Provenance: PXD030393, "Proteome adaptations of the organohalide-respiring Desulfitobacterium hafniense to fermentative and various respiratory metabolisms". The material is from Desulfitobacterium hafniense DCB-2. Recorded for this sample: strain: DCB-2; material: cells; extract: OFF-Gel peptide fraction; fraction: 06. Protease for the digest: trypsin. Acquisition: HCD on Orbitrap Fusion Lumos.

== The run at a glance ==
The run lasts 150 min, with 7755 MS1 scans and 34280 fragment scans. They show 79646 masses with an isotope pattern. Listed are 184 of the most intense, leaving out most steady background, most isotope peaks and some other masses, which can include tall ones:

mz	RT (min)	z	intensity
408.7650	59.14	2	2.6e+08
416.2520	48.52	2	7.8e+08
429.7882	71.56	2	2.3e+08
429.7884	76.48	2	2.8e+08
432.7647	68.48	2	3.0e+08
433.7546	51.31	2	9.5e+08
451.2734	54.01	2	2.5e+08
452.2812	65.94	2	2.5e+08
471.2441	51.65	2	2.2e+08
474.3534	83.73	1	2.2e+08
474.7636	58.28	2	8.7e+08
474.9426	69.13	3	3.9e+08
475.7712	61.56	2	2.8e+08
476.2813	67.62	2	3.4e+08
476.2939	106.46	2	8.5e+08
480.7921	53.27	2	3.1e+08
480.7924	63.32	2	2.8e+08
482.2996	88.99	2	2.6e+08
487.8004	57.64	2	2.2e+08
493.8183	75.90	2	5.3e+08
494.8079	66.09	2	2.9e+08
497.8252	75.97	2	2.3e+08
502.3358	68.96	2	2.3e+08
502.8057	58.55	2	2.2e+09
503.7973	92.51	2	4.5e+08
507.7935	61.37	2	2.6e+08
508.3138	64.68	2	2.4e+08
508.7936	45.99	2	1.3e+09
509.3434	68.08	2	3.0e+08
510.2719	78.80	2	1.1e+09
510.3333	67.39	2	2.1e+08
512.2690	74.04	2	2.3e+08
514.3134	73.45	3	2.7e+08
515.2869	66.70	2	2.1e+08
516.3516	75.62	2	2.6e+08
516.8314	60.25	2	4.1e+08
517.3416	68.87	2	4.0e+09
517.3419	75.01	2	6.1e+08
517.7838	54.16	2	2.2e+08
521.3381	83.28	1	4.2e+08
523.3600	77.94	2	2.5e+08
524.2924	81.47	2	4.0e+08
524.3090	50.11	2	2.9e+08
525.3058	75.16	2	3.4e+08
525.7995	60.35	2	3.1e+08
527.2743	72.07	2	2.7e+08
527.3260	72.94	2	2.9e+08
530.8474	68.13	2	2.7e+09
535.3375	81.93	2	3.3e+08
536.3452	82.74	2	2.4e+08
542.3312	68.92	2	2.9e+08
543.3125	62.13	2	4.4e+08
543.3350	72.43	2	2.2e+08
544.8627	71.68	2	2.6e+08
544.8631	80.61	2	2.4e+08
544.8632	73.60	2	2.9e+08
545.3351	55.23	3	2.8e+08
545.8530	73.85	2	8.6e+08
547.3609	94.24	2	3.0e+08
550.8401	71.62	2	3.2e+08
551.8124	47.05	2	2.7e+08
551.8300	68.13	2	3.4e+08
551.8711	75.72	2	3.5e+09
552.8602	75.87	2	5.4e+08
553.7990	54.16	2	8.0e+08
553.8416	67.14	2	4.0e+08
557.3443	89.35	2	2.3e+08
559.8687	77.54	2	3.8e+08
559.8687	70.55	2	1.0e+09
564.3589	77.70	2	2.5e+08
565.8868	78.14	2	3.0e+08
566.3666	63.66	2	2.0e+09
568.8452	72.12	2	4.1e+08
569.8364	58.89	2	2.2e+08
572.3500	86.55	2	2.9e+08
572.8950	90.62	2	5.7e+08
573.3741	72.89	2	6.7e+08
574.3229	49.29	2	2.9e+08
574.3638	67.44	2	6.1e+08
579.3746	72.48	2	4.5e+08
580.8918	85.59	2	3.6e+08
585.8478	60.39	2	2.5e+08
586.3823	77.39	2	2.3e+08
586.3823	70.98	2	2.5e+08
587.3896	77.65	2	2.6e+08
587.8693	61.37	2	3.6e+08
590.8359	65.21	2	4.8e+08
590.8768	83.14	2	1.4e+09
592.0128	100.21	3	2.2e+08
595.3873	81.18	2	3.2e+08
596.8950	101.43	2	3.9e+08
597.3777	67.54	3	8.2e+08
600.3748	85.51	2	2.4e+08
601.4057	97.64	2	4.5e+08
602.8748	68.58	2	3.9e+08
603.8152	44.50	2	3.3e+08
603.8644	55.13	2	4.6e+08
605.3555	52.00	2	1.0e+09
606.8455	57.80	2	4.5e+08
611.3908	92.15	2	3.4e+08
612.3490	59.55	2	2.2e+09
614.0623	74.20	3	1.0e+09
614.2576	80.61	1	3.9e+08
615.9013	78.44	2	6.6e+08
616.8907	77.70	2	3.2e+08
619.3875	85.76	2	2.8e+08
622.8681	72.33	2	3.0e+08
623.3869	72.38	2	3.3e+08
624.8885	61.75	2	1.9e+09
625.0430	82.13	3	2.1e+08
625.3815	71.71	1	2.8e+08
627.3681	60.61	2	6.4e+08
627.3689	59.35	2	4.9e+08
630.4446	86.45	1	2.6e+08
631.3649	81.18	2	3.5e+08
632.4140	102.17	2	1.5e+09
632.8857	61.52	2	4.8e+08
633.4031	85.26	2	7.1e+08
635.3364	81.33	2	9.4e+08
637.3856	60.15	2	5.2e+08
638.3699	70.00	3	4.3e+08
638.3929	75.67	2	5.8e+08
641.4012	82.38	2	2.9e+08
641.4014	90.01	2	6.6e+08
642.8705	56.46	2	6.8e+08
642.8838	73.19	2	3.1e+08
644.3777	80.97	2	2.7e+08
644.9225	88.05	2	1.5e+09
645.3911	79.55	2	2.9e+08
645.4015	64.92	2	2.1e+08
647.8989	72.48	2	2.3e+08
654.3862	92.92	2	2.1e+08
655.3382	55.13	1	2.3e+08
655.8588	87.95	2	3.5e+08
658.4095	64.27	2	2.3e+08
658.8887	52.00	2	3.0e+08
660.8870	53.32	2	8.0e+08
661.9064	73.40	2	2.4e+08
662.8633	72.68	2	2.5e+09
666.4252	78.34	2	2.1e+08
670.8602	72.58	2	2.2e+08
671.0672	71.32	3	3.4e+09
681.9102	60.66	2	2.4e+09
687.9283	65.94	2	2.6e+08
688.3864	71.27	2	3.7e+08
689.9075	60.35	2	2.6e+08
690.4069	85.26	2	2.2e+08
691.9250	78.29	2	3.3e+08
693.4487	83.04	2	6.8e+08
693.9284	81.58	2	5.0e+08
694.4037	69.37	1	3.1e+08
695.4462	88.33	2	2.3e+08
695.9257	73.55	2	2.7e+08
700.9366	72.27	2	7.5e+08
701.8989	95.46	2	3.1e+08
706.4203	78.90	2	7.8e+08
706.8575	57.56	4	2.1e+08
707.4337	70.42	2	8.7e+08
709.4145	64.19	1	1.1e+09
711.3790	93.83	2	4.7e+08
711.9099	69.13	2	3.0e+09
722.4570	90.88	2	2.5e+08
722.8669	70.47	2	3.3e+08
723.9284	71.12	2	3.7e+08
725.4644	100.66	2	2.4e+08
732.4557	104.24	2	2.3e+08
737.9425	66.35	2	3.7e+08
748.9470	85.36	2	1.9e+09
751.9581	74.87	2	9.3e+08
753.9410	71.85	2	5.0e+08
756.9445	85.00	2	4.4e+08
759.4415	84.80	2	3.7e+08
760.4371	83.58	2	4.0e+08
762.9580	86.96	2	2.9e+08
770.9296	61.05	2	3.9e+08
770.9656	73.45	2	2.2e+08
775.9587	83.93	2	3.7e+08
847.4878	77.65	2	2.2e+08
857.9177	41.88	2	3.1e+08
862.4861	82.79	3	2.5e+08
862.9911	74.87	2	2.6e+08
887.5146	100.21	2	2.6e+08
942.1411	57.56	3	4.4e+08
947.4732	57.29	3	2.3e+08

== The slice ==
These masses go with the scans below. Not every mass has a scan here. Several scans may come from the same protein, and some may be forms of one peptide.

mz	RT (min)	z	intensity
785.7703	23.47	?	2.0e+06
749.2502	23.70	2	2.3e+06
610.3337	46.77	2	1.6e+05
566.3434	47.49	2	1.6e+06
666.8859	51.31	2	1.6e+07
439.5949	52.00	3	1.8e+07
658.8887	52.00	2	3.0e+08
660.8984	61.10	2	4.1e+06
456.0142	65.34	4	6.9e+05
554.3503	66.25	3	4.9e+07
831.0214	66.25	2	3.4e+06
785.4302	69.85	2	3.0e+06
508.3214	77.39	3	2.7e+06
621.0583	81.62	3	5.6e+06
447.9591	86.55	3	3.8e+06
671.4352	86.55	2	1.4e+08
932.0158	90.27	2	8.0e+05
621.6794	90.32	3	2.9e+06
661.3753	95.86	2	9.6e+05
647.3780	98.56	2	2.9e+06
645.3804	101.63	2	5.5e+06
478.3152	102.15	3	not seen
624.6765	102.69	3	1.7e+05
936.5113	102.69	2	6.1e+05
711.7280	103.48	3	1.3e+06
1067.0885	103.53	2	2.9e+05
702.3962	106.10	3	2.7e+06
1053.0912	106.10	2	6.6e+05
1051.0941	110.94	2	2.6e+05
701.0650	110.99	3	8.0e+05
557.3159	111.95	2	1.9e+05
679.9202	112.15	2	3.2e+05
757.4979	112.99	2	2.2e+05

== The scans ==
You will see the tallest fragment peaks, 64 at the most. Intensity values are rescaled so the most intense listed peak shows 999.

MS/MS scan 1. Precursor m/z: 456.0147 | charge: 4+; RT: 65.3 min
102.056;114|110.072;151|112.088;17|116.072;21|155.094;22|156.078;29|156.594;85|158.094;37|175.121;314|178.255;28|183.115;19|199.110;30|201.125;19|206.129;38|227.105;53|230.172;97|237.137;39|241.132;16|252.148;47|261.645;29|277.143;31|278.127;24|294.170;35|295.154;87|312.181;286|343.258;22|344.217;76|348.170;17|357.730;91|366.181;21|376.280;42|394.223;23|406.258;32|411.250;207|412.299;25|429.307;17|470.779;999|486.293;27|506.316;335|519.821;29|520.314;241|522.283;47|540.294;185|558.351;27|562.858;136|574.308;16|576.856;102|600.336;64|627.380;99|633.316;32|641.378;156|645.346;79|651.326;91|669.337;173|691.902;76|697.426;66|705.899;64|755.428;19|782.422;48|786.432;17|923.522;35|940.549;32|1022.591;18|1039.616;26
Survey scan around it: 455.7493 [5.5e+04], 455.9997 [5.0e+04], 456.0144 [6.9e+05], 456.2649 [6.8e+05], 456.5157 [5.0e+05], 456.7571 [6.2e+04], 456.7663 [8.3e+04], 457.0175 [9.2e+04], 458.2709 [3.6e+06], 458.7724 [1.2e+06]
Leading candidate: (+229.16)-NITRPEVIEEVHR
Confidence: confident
Matched peaks:
  175.121 y1
  312.181 y2
  156.594 y2^2
  411.250 y3
  206.129 y3^2
  540.294 y4
  669.337 y5
  782.422 y6
  344.217 b1
  558.351 b3
  357.730 b4^2
  406.258 b5^2
  940.549 b6
  470.779 b6^2
  1039.616 b7
  520.314 b7^2
  576.856 b8^2
  641.378 b9^2
  705.899 b10^2
  755.428 b11^2
  158.094 y1-NH3
  294.170 y2-H2O
  295.154 y2-NH3
  394.223 y3-NH3
  522.283 y4-H2O
  261.645 y4-H2O^2
  651.326 y5-H2O
  697.426 b4-NH3
  923.522 b6-NH3
  1022.591 b7-NH3
  429.307 a2
  199.110 internal PE-CO
  227.105 internal PE
  237.137 internal VH
  348.170 internal EVH-H2O
  366.181 internal EVH
  102.056 E immonium
  110.072 H immonium
  112.088 R-NH3 immonium
  230.172 tag ion

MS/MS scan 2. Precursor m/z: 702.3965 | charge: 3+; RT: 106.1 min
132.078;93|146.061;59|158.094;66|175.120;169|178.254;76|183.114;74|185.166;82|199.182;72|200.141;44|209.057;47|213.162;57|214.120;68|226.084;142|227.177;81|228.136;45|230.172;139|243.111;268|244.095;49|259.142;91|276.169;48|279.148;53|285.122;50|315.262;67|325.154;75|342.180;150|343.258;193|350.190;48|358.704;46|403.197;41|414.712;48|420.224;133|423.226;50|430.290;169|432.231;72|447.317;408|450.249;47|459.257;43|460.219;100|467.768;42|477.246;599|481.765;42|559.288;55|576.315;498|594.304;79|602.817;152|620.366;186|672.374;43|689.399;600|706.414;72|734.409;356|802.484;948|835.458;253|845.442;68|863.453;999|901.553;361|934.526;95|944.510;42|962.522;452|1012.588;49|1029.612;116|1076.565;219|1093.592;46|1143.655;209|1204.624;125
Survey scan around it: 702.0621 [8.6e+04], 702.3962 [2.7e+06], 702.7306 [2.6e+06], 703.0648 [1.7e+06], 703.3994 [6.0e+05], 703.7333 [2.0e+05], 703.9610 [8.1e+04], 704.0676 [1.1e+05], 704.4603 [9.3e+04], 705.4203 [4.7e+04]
Leading candidate: (+229.16)-LSW(+3.99)NEVNQVILVGGSTR
Confidence: fairly confident
Matched peaks:
  175.120 y1
  276.169 y2
  420.224 y4
  477.246 y5
  576.315 y6
  689.399 y7
  802.484 y8
  901.553 y9
  1029.612 y10
  1143.655 y11
  343.258 b1
  430.290 b2
  620.366 b3
  734.409 b4
  863.453 b5
  962.522 b6
  1076.565 b7
  1204.624 b8
  158.094 y1-NH3
  259.142 y2-NH3
  403.197 y4-NH3
  460.219 y5-NH3
  559.288 y6-NH3
  672.374 y7-NH3
  1012.588 y10-NH3
  845.442 b5-H2O
  944.510 b6-H2O
  315.262 a1
  706.414 a4
  835.458 a5
  934.526 a6
  185.166 internal VI-CO
  199.182 internal IL-CO
  200.141 internal QV-CO
  213.162 internal VI
  214.120 internal VN
  226.084 internal NE-H2O
  227.177 internal IL
  228.136 internal QV
  243.111 internal NQ
  244.095 internal NE
  342.180 internal VNQ
  230.172 tag ion

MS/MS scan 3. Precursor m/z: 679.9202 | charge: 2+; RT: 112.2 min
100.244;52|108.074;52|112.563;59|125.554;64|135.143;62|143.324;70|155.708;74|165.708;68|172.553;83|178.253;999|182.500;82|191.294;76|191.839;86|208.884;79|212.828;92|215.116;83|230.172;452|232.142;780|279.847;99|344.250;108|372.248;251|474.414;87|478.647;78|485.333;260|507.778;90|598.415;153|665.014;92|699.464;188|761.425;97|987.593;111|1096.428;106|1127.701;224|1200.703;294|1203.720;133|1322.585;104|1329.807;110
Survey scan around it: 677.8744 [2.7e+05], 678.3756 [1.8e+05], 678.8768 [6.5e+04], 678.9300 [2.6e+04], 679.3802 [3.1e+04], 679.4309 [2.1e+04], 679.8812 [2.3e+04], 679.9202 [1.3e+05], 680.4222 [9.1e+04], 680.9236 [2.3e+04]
Leading candidate: (+229.16)-AAILTSLLDGR
Confidence: confident
Matched peaks:
  232.142 y2
  761.425 y7
  987.593 y9
  372.248 b2
  485.333 b3
  598.415 b4
  699.464 b5
  1127.701 b9
  215.116 y2-NH3
  344.250 a2
  230.172 tag ion

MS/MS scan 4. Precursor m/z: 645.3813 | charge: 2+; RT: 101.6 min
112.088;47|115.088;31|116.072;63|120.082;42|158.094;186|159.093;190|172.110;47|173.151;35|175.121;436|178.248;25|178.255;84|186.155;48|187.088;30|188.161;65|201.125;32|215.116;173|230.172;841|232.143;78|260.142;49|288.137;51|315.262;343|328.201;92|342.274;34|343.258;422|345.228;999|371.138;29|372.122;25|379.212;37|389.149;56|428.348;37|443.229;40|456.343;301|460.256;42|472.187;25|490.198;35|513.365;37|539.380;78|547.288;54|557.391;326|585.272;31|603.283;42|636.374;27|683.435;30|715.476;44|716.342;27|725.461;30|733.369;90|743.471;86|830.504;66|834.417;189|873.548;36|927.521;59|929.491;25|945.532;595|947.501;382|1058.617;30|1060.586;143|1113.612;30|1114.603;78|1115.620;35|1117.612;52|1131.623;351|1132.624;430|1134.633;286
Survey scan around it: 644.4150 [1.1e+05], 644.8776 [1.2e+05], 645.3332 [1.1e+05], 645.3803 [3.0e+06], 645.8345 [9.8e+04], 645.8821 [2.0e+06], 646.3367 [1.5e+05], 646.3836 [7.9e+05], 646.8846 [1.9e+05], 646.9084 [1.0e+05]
Leading candidate: (+229.16)-ILTWSDLGR
Confidence: confident
Matched peaks:
  175.121 y1
  232.143 y2
  345.228 y3
  460.256 y4
  547.288 y5
  733.369 y6
  834.417 y7
  947.501 y8
  343.258 b1
  456.343 b2
  557.391 b3
  743.471 b4
  830.504 b5
  945.532 b6
  1058.617 b7
  158.094 y1-NH3
  215.116 y2-NH3
  328.201 y3-NH3
  443.229 y4-NH3
  716.342 y6-NH3
  929.491 y8-H2O
  539.380 b3-H2O
  725.461 b4-H2O
  927.521 b6-H2O
  315.262 a1
  428.348 a2
  715.476 a4
  636.374 precursor-H2O^2
  260.142 internal TW-CO
  288.137 internal TW
  371.138 internal WSD-H2O
  389.149 internal WSD
  490.198 internal TWSD
  112.088 R-NH3 immonium
  159.093 W immonium
  230.172 tag ion

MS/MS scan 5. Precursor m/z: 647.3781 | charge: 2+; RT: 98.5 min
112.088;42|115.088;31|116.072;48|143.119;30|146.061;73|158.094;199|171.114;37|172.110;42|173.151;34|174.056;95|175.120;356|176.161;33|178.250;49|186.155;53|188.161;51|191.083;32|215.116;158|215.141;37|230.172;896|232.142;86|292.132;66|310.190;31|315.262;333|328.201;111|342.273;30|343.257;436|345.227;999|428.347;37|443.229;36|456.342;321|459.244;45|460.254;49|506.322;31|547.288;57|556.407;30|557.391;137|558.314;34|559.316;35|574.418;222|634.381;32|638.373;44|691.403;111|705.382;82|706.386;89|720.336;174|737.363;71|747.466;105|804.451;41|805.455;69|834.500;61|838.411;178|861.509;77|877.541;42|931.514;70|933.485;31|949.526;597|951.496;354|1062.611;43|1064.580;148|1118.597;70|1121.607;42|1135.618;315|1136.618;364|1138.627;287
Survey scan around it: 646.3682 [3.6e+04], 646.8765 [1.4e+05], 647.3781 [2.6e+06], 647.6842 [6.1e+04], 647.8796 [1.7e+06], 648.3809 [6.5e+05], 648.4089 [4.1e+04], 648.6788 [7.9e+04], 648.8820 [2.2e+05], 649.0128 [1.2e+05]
Relative to scan 4, the neutral mass is about 3.99 Da heavier. Shared peaks include that scan's b1, b2, b3, y1, y2, y3, y4 and y5. Moved by the same mass: scan 4's b4 to 747.466, b5 to 834.500, b6 to 949.526, b7 to 1062.611, y6 to 737.363.
Leading candidate: (+229.16)-ILTW(+3.99)SDLGR
Confidence: fairly confident
Matched peaks:
  175.120 y1
  232.142 y2
  345.227 y3
  460.254 y4
  547.288 y5
  737.363 y6
  838.411 y7
  951.496 y8
  343.257 b1
  456.342 b2
  557.391 b3
  747.466 b4
  834.500 b5
  949.526 b6
  1062.611 b7
  158.094 y1-NH3
  215.116 y2-NH3
  328.201 y3-NH3
  443.229 y4-NH3
  720.336 y6-NH3
  933.485 y8-H2O
  931.514 b6-H2O
  315.262 a1
  428.347 a2
  638.373 precursor-H2O^2
  143.119 internal LG-CO
  171.114 internal LG
  215.141 internal LT
  292.132 internal TW(+3.99)
  112.088 R-NH3 immonium
  230.172 tag ion

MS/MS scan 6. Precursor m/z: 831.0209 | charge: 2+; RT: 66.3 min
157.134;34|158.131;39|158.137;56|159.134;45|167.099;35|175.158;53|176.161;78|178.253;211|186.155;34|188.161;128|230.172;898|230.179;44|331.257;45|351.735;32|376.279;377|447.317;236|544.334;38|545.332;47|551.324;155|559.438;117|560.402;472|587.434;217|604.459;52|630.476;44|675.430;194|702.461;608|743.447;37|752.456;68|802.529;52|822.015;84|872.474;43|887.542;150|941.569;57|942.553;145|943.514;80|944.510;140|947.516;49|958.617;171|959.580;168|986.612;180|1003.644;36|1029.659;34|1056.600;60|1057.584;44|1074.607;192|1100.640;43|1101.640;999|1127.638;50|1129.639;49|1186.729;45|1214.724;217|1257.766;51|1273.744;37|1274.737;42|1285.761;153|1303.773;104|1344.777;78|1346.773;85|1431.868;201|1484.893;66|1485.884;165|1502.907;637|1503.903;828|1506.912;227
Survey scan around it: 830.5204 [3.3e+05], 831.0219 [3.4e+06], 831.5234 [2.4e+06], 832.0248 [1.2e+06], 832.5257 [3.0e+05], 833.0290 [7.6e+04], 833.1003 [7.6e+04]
Leading candidate: (+229.16)-K(+229.16)DQGVDLAK(+229.16)
Confidence: confident
Matched peaks:
  376.279 y1
  447.317 y2
  560.402 y3
  675.430 y4
  959.580 y7
  1074.607 y8
  587.434 b1
  702.461 b2
  887.542 b4
  986.612 b5
  1101.640 b6
  551.324 b6^2
  1214.724 b7
  1285.761 b8
  941.569 y7-H2O
  942.553 y7-NH3
  1056.600 y8-H2O
  1057.584 y8-NH3
  559.438 a1
  802.529 a3
  958.617 a5
  1186.729 a7
  1257.766 a8
  822.015 precursor-H2O^2
  230.172 tag ion

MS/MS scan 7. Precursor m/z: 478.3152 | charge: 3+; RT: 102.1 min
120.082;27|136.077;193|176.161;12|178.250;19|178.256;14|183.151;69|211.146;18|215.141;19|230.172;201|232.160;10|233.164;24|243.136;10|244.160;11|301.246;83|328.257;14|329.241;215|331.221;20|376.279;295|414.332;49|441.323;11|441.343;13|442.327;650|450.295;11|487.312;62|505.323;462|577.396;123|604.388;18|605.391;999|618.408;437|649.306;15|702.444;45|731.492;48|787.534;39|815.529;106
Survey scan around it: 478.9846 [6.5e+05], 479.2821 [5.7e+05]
Leading candidate: (+229.16)-VLYPIIEK(+229.16)
Confidence: confident
Matched peaks:
  376.279 y1
  505.323 y2
  618.408 y3
  731.492 y4
  329.241 b1
  442.327 b2
  605.391 b3
  702.444 b4
  815.529 b5
  487.312 y2-H2O
  244.160 y2-H2O^2
  301.246 a1
  414.332 a2
  577.396 a3
  787.534 a5
  183.151 internal PI-CO
  211.146 internal PI
  215.141 internal IE-CO
  243.136 internal IE
  136.077 Y immonium
  230.172 tag ion

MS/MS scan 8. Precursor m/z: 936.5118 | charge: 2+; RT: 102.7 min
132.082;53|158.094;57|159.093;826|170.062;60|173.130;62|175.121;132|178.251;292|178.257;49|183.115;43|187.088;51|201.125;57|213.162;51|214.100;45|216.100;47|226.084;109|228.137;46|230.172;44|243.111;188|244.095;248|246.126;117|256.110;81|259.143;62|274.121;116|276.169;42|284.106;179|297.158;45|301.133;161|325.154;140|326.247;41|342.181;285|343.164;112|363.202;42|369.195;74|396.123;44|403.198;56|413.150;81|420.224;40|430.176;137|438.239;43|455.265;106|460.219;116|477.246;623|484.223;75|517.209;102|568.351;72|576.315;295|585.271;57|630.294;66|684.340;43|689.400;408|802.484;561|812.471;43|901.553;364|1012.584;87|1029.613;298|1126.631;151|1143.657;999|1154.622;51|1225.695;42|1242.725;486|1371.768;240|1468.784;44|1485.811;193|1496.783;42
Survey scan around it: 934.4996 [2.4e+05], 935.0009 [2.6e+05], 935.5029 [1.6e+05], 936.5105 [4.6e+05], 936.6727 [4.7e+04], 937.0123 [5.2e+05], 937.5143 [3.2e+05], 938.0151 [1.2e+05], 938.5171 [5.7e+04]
Compared with scan 2, the neutral mass is about 233.16 Da lighter. The peaks in common include scan 2's y4, y5, y6, y7, y8, y9, y10 and y11. Shifted by that mass: scan 2's b5 to 630.294.
Leading candidate: LSWNEVNQVILVGGSTR
Confidence: confident
Matched peaks:
  175.121 y1
  276.169 y2
  363.202 y3
  420.224 y4
  477.246 y5
  576.315 y6
  689.400 y7
  802.484 y8
  901.553 y9
  1029.613 y10
  1143.657 y11
  1242.725 y12
  1371.768 y13
  1485.811 y14
  201.125 b2
  630.294 b5
  158.094 y1-NH3
  259.143 y2-NH3
  403.198 y4-NH3
  460.219 y5-NH3
  1012.584 y10-NH3
  1126.631 y11-NH3
  1225.695 y12-NH3
  1468.784 y14-NH3
  183.115 b2-H2O
  369.195 b3-H2O
  484.223 b4-NH3
  173.130 a2
  213.162 internal VI
  216.100 internal NE-CO
  226.084 internal NE-H2O
  228.137 internal QV
  243.111 internal NQ
  244.095 internal NE
  246.126 internal SW-CO
  256.110 internal SW-H2O
  274.121 internal SW
  301.133 internal WN
  325.154 internal NEV-H2O
  326.247 internal VIL
  342.181 internal VNQ
  343.164 internal NEV
  430.176 internal WNE
  455.265 internal NQVI
  517.209 internal SWNE
  159.093 W immonium

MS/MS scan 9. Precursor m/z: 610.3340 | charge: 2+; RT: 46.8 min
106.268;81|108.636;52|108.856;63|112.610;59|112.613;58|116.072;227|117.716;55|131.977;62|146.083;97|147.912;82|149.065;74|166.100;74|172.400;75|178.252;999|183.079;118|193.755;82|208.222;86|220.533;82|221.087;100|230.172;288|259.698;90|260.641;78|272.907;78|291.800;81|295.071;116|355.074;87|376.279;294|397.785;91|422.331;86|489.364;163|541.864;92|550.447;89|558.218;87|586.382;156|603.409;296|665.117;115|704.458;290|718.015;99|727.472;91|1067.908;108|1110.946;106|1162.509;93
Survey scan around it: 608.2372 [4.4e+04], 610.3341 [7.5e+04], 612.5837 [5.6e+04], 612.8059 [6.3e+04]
Leading candidate: none found

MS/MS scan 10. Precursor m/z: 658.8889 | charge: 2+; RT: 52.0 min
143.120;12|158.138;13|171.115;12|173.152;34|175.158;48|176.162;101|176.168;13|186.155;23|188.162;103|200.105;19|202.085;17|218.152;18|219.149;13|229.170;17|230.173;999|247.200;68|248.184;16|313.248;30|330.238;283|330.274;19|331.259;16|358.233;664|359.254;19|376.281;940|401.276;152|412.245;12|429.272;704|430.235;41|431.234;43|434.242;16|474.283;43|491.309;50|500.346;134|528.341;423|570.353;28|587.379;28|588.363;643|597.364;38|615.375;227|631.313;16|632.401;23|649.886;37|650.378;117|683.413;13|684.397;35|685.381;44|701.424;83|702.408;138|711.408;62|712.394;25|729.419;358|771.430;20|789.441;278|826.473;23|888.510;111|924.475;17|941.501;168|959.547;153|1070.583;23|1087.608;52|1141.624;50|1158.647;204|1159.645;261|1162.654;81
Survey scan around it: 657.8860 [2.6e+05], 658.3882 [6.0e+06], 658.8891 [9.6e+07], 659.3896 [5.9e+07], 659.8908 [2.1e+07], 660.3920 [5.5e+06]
Leading candidate: (+229.16)-QAVSNPDK(+229.16)
Confidence: confident
Matched peaks:
  376.281 y1
  491.309 y2
  588.363 y3
  702.408 y4
  789.441 y5
  888.510 y6
  959.547 y7
  358.233 b1
  429.272 b2
  528.341 b3
  615.375 b4
  729.419 b5
  826.473 b6
  941.501 b7
  359.254 y1-NH3
  474.283 y2-NH3
  570.353 y3-H2O
  684.397 y4-H2O
  685.381 y4-NH3
  771.430 y5-H2O
  412.245 b2-NH3
  597.364 b4-H2O
  711.408 b5-H2O
  712.394 b5-NH3
  924.475 b7-NH3
  330.238 a1
  401.276 a2
  500.346 a3
  587.379 a4
  701.424 a5
  649.886 precursor-H2O^2
  650.378 precursor-NH3^2
  143.120 internal AV-CO
  171.115 internal AV
  202.085 internal SN
  230.173 tag ion

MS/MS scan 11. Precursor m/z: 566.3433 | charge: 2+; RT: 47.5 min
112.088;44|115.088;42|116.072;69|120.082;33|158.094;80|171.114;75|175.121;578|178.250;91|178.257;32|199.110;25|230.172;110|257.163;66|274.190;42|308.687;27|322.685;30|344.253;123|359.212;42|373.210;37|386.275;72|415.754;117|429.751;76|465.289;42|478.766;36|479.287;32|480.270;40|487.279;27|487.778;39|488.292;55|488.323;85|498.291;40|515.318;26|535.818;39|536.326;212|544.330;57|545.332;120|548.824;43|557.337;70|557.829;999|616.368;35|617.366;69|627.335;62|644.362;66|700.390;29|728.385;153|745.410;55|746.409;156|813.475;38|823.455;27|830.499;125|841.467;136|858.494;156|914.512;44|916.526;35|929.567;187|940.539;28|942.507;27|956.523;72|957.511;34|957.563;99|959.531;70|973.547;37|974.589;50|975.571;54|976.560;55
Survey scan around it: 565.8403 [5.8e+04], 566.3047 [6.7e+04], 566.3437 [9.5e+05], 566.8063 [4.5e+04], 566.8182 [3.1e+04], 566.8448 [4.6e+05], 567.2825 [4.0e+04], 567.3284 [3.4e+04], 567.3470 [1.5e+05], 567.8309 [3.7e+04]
Leading candidate: (+229.16)-REETLVR
Confidence: confident
Matched peaks:
  175.121 y1
  274.190 y2
  488.323 y4
  617.366 y5
  746.409 y6
  386.275 b1
  515.318 b2
  644.362 b3
  745.410 b4
  373.210 b4^2
  858.494 b5
  429.751 b5^2
  957.563 b6
  479.287 b6^2
  158.094 y1-NH3
  257.163 y2-NH3
  498.291 b2-NH3
  627.335 b3-NH3
  728.385 b4-NH3
  841.467 b5-NH3
  940.539 b6-NH3
  616.368 a3
  830.499 a5
  929.567 a6
  557.337 precursor-H2O^2
  557.829 precursor-NH3^2
  112.088 R-NH3 immonium
  230.172 tag ion

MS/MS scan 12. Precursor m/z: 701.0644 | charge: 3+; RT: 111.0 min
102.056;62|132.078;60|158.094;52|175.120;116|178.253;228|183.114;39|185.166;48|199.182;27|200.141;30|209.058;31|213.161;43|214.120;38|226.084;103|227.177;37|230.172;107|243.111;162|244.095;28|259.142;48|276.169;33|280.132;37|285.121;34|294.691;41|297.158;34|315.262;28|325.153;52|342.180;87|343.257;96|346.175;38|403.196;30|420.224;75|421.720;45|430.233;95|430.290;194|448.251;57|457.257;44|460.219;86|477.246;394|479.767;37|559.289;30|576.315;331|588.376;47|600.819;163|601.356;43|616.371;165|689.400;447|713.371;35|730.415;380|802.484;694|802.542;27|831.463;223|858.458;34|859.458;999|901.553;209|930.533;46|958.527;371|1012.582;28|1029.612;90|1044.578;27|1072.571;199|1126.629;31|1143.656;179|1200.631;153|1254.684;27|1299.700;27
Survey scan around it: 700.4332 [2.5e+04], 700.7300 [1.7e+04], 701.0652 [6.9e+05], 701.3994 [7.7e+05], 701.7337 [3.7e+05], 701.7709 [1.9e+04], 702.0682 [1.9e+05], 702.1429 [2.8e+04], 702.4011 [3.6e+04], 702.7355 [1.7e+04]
Compared with scan 8, the neutral mass is about 229.16 Da heavier. The peaks in common include that scan's y4, y5, y6, y7, y8, y9, y10 and y11. Moved by the same mass: that scan's b2 to 430.290, b5 to 859.458.
Leading candidate: (+229.16)-LSWNEVNQVILVGGSTR
Confidence: confident
Matched peaks:
  175.120 y1
  276.169 y2
  420.224 y4
  477.246 y5
  576.315 y6
  689.400 y7
  802.484 y8
  901.553 y9
  1029.612 y10
  1143.656 y11
  343.257 b1
  430.290 b2
  616.371 b3
  730.415 b4
  859.458 b5
  958.527 b6
  1072.571 b7
  1200.631 b8
  1299.700 b9
  158.094 y1-NH3
  259.142 y2-NH3
  346.175 y3-NH3
  403.196 y4-NH3
  460.219 y5-NH3
  559.289 y6-NH3
  1012.582 y10-NH3
  1126.629 y11-NH3
  315.262 a1
  588.376 a3
  831.463 a5
  930.533 a6
  1044.578 a7
  185.166 internal VI-CO
  199.182 internal IL-CO
  213.161 internal VI
  214.120 internal VN
  226.084 internal NE-H2O
  227.177 internal IL
  243.111 internal NQ
  244.095 internal NE
  342.180 internal VNQ
  102.056 E immonium
  230.172 tag ion

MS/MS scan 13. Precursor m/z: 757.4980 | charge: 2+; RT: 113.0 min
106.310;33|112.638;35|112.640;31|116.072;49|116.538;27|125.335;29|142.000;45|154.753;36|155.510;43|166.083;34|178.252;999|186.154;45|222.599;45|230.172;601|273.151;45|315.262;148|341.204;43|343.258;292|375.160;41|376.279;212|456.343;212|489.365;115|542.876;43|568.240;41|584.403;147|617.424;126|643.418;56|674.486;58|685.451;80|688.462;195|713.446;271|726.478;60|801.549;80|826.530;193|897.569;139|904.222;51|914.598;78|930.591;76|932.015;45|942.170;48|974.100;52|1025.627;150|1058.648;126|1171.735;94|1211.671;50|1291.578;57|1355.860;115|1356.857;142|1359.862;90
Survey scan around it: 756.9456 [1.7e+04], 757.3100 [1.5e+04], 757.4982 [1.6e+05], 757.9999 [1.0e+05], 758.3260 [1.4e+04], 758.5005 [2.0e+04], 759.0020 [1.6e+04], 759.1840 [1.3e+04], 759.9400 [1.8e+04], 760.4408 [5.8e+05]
Leading candidate: (+229.16)-LIQELAQLK(+229.16)
Confidence: confident
Matched peaks:
  376.279 y1
  489.365 y2
  617.424 y3
  688.462 y4
  801.549 y5
  930.591 y6
  1058.648 y7
  1171.735 y8
  343.258 b1
  456.343 b2
  584.403 b3
  713.446 b4
  826.530 b5
  897.569 b6
  1025.627 b7
  315.262 a1
  685.451 a4
  230.172 tag ion

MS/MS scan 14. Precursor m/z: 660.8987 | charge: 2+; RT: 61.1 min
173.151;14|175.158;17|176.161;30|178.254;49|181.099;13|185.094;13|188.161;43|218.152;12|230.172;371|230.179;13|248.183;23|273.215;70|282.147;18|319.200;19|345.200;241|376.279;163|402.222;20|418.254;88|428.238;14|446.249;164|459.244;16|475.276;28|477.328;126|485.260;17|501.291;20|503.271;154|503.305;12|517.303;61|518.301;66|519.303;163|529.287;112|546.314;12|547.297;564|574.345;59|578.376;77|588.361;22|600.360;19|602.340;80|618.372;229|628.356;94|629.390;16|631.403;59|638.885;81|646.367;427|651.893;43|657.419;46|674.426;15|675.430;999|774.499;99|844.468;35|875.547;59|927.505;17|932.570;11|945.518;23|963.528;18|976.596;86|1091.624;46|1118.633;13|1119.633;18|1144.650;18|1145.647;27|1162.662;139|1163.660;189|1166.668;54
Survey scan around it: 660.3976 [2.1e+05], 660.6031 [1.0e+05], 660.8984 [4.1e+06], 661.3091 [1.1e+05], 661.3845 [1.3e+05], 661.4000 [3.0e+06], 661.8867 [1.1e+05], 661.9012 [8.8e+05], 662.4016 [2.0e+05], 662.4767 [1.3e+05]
Leading candidate: (+229.16)-N(+0.98)TTVPTTK(+229.16)
Confidence: confident
Matched peaks:
  376.279 y1
  477.328 y2
  578.376 y3
  675.430 y4
  774.499 y5
  875.547 y6
  976.596 y7
  345.200 b1
  446.249 b2
  547.297 b3
  646.367 b4
  844.468 b6
  945.518 b7
  657.419 y4-H2O
  428.238 b2-H2O
  529.287 b3-H2O
  628.356 b4-H2O
  927.505 b7-H2O
  418.254 a2
  519.303 a3
  618.372 a4
  651.893 precursor-H2O^2
  230.172 tag ion

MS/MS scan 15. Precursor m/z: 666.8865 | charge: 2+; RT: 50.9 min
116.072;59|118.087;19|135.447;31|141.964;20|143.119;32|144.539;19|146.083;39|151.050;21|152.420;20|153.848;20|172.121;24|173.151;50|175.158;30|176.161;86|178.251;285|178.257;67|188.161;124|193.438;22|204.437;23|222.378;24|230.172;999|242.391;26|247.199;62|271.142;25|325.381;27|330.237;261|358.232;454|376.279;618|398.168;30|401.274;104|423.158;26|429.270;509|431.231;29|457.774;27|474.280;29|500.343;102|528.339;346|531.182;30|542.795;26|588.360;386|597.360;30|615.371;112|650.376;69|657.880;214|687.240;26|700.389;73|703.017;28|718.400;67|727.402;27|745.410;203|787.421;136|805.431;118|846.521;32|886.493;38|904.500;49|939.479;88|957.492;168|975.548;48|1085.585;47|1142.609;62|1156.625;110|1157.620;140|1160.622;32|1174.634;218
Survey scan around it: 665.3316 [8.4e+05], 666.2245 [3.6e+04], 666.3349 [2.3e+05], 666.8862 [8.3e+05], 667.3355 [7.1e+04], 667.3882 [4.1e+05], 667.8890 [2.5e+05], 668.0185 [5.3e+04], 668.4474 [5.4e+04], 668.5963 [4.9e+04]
Leading candidate: none found

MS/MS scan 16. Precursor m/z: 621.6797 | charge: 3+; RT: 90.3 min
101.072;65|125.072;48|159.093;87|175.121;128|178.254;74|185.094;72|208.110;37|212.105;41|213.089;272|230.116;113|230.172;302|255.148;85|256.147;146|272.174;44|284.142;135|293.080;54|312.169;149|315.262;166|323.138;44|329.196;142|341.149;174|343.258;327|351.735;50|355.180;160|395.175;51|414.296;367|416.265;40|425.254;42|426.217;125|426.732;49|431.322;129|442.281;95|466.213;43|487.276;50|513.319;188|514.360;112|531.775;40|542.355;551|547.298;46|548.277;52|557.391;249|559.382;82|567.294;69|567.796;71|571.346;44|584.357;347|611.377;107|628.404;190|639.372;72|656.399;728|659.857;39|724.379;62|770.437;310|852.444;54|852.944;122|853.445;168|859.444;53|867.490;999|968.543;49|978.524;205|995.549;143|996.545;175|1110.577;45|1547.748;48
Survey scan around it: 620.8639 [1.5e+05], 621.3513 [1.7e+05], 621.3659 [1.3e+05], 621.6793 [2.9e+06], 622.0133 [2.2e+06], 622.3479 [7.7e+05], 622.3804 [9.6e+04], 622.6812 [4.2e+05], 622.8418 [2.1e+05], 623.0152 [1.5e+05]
Leading candidate: (+229.16)-IAQNPDQPWAAIGPR
Confidence: confident
Matched peaks:
  175.121 y1
  272.174 y2
  329.196 y3
  442.281 y4
  513.319 y5
  584.357 y6
  770.437 y7
  867.490 y8
  995.549 y9
  1110.577 y10
  343.258 b1
  414.296 b2
  542.355 b3
  656.399 b4
  996.545 b7
  255.148 y2-NH3
  312.169 y3-NH3
  425.254 y4-NH3
  639.372 b4-NH3
  978.524 b7-H2O
  315.262 a1
  514.360 a3
  628.404 a4
  968.543 a7
  185.094 internal PD-CO
  212.105 internal NP
  213.089 internal PD
  256.147 internal PW-CO
  284.142 internal PW
  341.149 internal PDQ
  355.180 internal PWA
  426.217 internal PWAA
  101.072 Q immonium
  159.093 W immonium
  230.172 tag ion

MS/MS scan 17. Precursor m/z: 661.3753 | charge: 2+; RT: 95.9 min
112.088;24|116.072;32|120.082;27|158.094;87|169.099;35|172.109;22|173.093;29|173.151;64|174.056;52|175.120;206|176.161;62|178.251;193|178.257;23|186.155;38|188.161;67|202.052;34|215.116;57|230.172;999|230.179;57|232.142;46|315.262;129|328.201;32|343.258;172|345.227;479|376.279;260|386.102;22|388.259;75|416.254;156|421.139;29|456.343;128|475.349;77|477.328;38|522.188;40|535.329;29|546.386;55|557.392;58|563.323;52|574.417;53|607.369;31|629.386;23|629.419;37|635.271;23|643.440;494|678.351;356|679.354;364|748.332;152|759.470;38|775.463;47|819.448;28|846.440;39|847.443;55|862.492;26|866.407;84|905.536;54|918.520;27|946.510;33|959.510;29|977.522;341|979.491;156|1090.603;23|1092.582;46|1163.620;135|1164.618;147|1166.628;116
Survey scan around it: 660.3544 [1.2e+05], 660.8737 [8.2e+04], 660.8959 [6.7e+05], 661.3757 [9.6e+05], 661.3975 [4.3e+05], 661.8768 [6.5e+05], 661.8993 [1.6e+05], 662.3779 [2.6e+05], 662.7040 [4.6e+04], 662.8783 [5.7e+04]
Against scan 4, the neutral mass is about 31.99 Da heavier. The peaks in common include scan 4's b1, b2, b3, y1, y2 and y3. Shifted by that mass: that scan's b4 to 775.463, b5 to 862.492, b6 to 977.522, b7 to 1090.603, y7 to 866.407.
Leading candidate: (+229.16)-ILTW(+31.99)SDLGR
Confidence: fairly confident
Matched peaks:
  175.120 y1
  232.142 y2
  345.227 y3
  866.407 y7
  979.491 y8
  343.258 b1
  456.343 b2
  557.392 b3
  775.463 b4
  862.492 b5
  977.522 b6
  1090.603 b7
  158.094 y1-NH3
  215.116 y2-NH3
  328.201 y3-NH3
  748.332 y6-NH3
  959.510 b6-H2O
  315.262 a1
  421.139 internal W(+31.99)SD
  522.188 internal TW(+31.99)SD
  112.088 R-NH3 immonium
  230.172 tag ion

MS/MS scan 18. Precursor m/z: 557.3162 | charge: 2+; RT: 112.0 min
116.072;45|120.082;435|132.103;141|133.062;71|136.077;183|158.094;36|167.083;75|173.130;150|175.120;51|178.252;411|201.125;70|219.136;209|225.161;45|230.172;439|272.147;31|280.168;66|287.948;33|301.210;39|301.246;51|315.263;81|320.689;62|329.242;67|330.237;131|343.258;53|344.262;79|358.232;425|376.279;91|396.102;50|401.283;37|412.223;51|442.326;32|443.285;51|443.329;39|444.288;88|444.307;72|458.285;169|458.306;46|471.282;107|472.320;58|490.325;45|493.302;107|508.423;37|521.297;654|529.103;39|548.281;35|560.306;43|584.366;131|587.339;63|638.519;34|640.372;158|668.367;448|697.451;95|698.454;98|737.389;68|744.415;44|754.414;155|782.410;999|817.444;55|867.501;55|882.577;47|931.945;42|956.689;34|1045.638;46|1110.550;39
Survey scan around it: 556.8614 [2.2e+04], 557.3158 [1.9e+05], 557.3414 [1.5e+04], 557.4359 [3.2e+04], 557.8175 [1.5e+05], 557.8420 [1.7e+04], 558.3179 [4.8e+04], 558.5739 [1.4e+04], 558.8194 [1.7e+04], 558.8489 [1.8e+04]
Leading candidate: (+229.16)-QYFNISL
Confidence: tentative
Matched peaks:
  132.103 y1
  219.136 y2
  358.232 b1
  521.297 b2
  668.367 b3
  782.410 b4
  201.125 y2-H2O
  330.237 a1
  493.302 a2
  640.372 a3
  754.414 a4
  120.082 F immonium
  136.077 Y immonium
  230.172 tag ion

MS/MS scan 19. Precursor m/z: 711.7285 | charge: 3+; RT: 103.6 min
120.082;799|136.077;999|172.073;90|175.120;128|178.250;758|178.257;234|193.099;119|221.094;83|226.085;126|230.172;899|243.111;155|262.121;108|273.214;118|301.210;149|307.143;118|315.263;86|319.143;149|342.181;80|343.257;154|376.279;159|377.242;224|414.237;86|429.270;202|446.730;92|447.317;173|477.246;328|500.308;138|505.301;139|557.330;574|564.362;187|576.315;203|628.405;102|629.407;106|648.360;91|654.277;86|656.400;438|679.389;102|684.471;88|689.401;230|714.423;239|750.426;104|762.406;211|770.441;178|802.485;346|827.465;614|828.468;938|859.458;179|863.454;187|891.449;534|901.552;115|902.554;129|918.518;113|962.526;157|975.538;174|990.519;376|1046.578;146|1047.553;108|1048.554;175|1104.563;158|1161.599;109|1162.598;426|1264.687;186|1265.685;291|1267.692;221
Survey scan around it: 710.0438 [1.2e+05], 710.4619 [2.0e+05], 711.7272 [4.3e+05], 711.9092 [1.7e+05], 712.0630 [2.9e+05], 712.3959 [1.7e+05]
Compared with scan 12, this peptide measures about 31.99 Da heavier. Recurring here: scan 12's b1, y1, y5, y6, y7, y8 and y9. Shifted by that mass: that scan's b3 to 648.360, b4 to 762.406, b5 to 891.449, b6 to 990.519, b7 to 1104.563.
Leading candidate: (+229.16)-LSW(+31.99)NEVNQVILVGGSTR
Confidence: fairly confident
Matched peaks:
  175.120 y1
  477.246 y5
  576.315 y6
  689.401 y7
  802.485 y8
  901.552 y9
  343.257 b1
  648.360 b3
  762.406 b4
  891.449 b5
  990.519 b6
  1104.563 b7
  315.263 a1
  863.454 a5
  962.526 a6
  230.172 tag ion
  902.554 y9 M+1

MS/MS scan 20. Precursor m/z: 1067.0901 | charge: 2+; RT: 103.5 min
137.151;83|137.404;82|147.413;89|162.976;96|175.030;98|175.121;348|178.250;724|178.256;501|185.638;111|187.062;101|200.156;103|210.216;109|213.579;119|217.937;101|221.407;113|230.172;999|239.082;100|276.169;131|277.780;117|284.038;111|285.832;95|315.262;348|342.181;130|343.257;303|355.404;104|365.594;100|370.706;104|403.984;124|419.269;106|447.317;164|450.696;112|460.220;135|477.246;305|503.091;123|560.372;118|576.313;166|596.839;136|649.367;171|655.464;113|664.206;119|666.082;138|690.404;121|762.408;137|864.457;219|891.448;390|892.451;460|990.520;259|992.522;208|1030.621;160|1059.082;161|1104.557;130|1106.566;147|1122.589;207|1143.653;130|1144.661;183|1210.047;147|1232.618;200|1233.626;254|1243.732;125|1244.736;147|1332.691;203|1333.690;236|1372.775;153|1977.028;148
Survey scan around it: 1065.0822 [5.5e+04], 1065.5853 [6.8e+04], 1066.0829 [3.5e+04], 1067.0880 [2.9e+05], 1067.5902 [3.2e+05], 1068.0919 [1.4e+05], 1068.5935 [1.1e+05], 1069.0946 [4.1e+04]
The same neutral mass as scan 19, in a different charge state and at about the same time. The peaks in common include scan 19's b1, b4, b5, b6, b7, y1, y5 and y6.
Leading candidate: (+229.16)-LSW(+31.99)NEVNQVILVGGSTR
Confidence: fairly confident
Matched peaks:
  175.121 y1
  276.169 y2
  477.246 y5
  576.313 y6
  1143.653 y11
  343.257 b1
  762.408 b4
  891.448 b5
  990.520 b6
  1104.557 b7
  1232.618 b8
  460.220 y5-NH3
  315.262 a1
  342.181 internal VNQ
  230.172 tag ion
  1144.661 y11 M+1
  1233.626 b8 M+1

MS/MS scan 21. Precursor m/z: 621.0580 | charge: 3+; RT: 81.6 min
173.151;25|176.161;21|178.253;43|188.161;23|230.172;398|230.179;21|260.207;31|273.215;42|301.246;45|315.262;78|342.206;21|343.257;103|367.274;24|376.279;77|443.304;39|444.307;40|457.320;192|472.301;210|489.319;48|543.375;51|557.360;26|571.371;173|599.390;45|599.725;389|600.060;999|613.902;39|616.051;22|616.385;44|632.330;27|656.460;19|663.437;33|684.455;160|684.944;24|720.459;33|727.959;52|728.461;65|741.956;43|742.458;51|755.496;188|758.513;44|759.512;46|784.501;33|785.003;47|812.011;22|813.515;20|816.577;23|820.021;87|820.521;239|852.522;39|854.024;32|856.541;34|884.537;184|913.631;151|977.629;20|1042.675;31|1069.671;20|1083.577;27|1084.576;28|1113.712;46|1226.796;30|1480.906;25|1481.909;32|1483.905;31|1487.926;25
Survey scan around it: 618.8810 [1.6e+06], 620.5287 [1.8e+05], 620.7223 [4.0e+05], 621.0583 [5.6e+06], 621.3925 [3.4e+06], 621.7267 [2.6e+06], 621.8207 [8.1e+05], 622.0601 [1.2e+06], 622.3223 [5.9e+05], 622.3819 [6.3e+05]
Leading candidate: (+229.16)-IEVLAEPM(+15.99)K(+229.16)K(+229.16)
Confidence: confident
Matched peaks:
  376.279 y1
  367.274 y2^2
  977.629 y4
  489.319 y4^2
  343.257 b1
  472.301 b2
  571.371 b3
  684.455 b4
  755.496 b5
  884.537 b6
  816.577 y3-CH4SO
  913.631 y4-CH4SO
  457.320 y4-CH4SO^2
  1042.675 y5-CH4SO
  1113.712 y6-CH4SO
  1226.796 y7-CH4SO
  315.262 a1
  444.307 a2
  543.375 a3
  656.460 a4
  856.541 a6
  599.725 precursor-CH4SO^3
  342.206 internal EVL
  230.172 tag ion

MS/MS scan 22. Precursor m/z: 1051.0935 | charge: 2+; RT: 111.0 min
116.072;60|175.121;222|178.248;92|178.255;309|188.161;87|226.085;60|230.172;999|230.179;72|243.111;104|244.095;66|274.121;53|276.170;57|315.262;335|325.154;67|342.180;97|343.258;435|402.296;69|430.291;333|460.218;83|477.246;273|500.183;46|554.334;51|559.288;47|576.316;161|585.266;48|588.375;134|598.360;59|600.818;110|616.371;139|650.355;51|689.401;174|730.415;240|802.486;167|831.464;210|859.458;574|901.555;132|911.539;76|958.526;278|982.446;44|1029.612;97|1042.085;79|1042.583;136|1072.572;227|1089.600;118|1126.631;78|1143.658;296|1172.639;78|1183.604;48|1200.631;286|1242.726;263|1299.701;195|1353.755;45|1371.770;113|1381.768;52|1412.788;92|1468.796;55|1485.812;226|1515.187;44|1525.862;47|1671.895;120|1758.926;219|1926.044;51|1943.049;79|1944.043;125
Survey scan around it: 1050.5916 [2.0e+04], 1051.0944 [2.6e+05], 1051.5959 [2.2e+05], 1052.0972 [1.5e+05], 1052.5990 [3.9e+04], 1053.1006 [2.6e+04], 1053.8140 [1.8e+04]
The same neutral mass as scan 12, at another charge and at about the same time. The peaks in common include scan 12's y2, y5, y6, y7, y8, y9, y10 and y11.
Leading candidate: (+229.16)-LSWNEVNQVILVGGSTR
Confidence: confident
Matched peaks:
  175.121 y1
  276.170 y2
  477.246 y5
  576.316 y6
  689.401 y7
  802.486 y8
  901.555 y9
  1029.612 y10
  1143.658 y11
  1242.726 y12
  1371.770 y13
  1485.812 y14
  1671.895 y15
  1758.926 y16
  343.258 b1
  430.291 b2
  616.371 b3
  730.415 b4
  859.458 b5
  958.526 b6
  1072.572 b7
  1200.631 b8
  1299.701 b9
  1412.788 b10
  1525.862 b11
  460.218 y5-NH3
  559.288 y6-NH3
  1126.631 y11-NH3
  1353.755 y13-H2O
  1468.796 y14-NH3
  598.360 b3-H2O
  1183.604 b8-NH3
  315.262 a1
  402.296 a2
  588.375 a3
  831.464 a5
  1172.639 a8
  1042.085 precursor-H2O^2
  1042.583 precursor-NH3^2
  226.085 internal NE-H2O
  243.111 internal NQ
  244.095 internal NE
  274.121 internal SW
  342.180 internal VNQ
  230.172 tag ion

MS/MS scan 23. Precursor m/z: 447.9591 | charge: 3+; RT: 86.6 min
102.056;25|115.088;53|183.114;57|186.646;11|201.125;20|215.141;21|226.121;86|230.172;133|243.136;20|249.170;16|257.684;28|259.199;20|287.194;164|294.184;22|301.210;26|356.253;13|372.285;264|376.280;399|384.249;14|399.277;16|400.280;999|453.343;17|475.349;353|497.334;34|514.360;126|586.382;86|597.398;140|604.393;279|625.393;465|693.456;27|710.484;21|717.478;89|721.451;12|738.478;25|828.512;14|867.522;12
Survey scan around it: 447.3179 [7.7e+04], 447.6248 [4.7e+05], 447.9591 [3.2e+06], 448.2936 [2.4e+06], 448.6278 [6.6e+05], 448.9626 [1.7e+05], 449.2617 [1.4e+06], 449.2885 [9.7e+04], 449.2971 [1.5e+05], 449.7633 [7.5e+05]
Leading candidate: (+229.16)-GIPQIEVK(+229.16)
Confidence: confident
Matched peaks:
  376.280 y1
  475.349 y2
  604.393 y3
  717.478 y4
  287.194 b1
  400.280 b2
  497.334 b3
  625.393 b4
  738.478 b5
  867.522 b6
  586.382 y3-H2O
  294.184 y3-NH3^2
  828.512 y5-NH3
  721.451 b5-NH3
  259.199 a1
  372.285 a2
  597.398 a4
  710.484 a5
  215.141 internal IE-CO
  226.121 internal PQ
  243.136 internal IE
  102.056 E immonium
  230.172 tag ion

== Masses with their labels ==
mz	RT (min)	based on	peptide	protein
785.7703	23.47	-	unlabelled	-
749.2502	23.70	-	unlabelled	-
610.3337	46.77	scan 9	unlabelled	-
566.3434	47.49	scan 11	(+229.16)-REETLVR	khpB
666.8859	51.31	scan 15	unlabelled	-
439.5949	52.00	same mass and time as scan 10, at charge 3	(+229.16)-QAVSNPDK(+229.16)	dnaK
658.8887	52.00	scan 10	(+229.16)-QAVSNPDK(+229.16)	dnaK
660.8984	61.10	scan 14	(+229.16)-N(+0.98)TTVPTTK(+229.16)	dnaK
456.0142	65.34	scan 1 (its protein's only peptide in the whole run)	(+229.16)-NITRPEVIEEVHR	Homocysteine S-methyltransferase (B8FX16) (rests on one peptide)
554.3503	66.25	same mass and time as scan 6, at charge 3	(+229.16)-K(+229.16)DQGVDLAK(+229.16)	dnaK
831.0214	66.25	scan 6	(+229.16)-K(+229.16)DQGVDLAK(+229.16)	dnaK
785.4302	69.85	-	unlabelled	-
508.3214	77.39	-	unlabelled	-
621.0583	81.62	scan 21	(+229.16)-IEVLAEPM(+15.99)K(+229.16)K(+229.16)	khpB
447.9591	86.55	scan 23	(+229.16)-GIPQIEVK(+229.16)	dnaK
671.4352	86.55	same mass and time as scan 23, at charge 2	(+229.16)-GIPQIEVK(+229.16)	dnaK
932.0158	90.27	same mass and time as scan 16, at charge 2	(+229.16)-IAQNPDQPWAAIGPR	pheA
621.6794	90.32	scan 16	(+229.16)-IAQNPDQPWAAIGPR	pheA
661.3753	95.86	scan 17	(+229.16)-ILTW(+31.99)SDLGR	DNA binding domain protein, excisionase family (B8FWR4)
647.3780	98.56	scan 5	(+229.16)-ILTW(+3.99)SDLGR	DNA binding domain protein, excisionase family (B8FWR4)
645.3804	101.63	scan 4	(+229.16)-ILTWSDLGR	DNA binding domain protein, excisionase family (B8FWR4)
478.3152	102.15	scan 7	(+229.16)-VLYPIIEK(+229.16)	dnaK
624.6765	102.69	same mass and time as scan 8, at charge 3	LSWNEVNQVILVGGSTR	dnaK
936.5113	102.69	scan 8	LSWNEVNQVILVGGSTR	dnaK
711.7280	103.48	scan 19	(+229.16)-LSW(+31.99)NEVNQVILVGGSTR	dnaK
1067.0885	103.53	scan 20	(+229.16)-LSW(+31.99)NEVNQVILVGGSTR	dnaK
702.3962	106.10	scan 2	(+229.16)-LSW(+3.99)NEVNQVILVGGSTR	dnaK
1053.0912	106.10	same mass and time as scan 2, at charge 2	(+229.16)-LSW(+3.99)NEVNQVILVGGSTR	dnaK
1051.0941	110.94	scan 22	(+229.16)-LSWNEVNQVILVGGSTR	dnaK
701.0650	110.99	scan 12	(+229.16)-LSWNEVNQVILVGGSTR	dnaK
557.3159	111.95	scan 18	(+229.16)-QYFNISL (uncertain)	Putative transcriptional regulator, ArsR family (B8FPD9), if the peptide is right
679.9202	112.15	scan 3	(+229.16)-AAILTSLLDGR	Putative transcriptional regulator, ArsR family (B8FPD9)
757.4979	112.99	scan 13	(+229.16)-LIQELAQLK(+229.16)	histidine kinase (B8FX95)

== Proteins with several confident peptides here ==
- Scans 2, 6, 7, 8, 10, 12, 14, 19, 20, 22 and 23: 6 peptides of Chaperone protein DnaK (dnaK, B8FUN4). These scans cover residues 57-64, 217-225, 300-316, 386-393, 439-446 and 565-572 of its 614 residues.
- Scans 11 and 21: 2 peptides of RNA-binding protein KhpB (khpB, B8G0L4). These scans cover residues 31-40 and 143-149 of its 212 residues.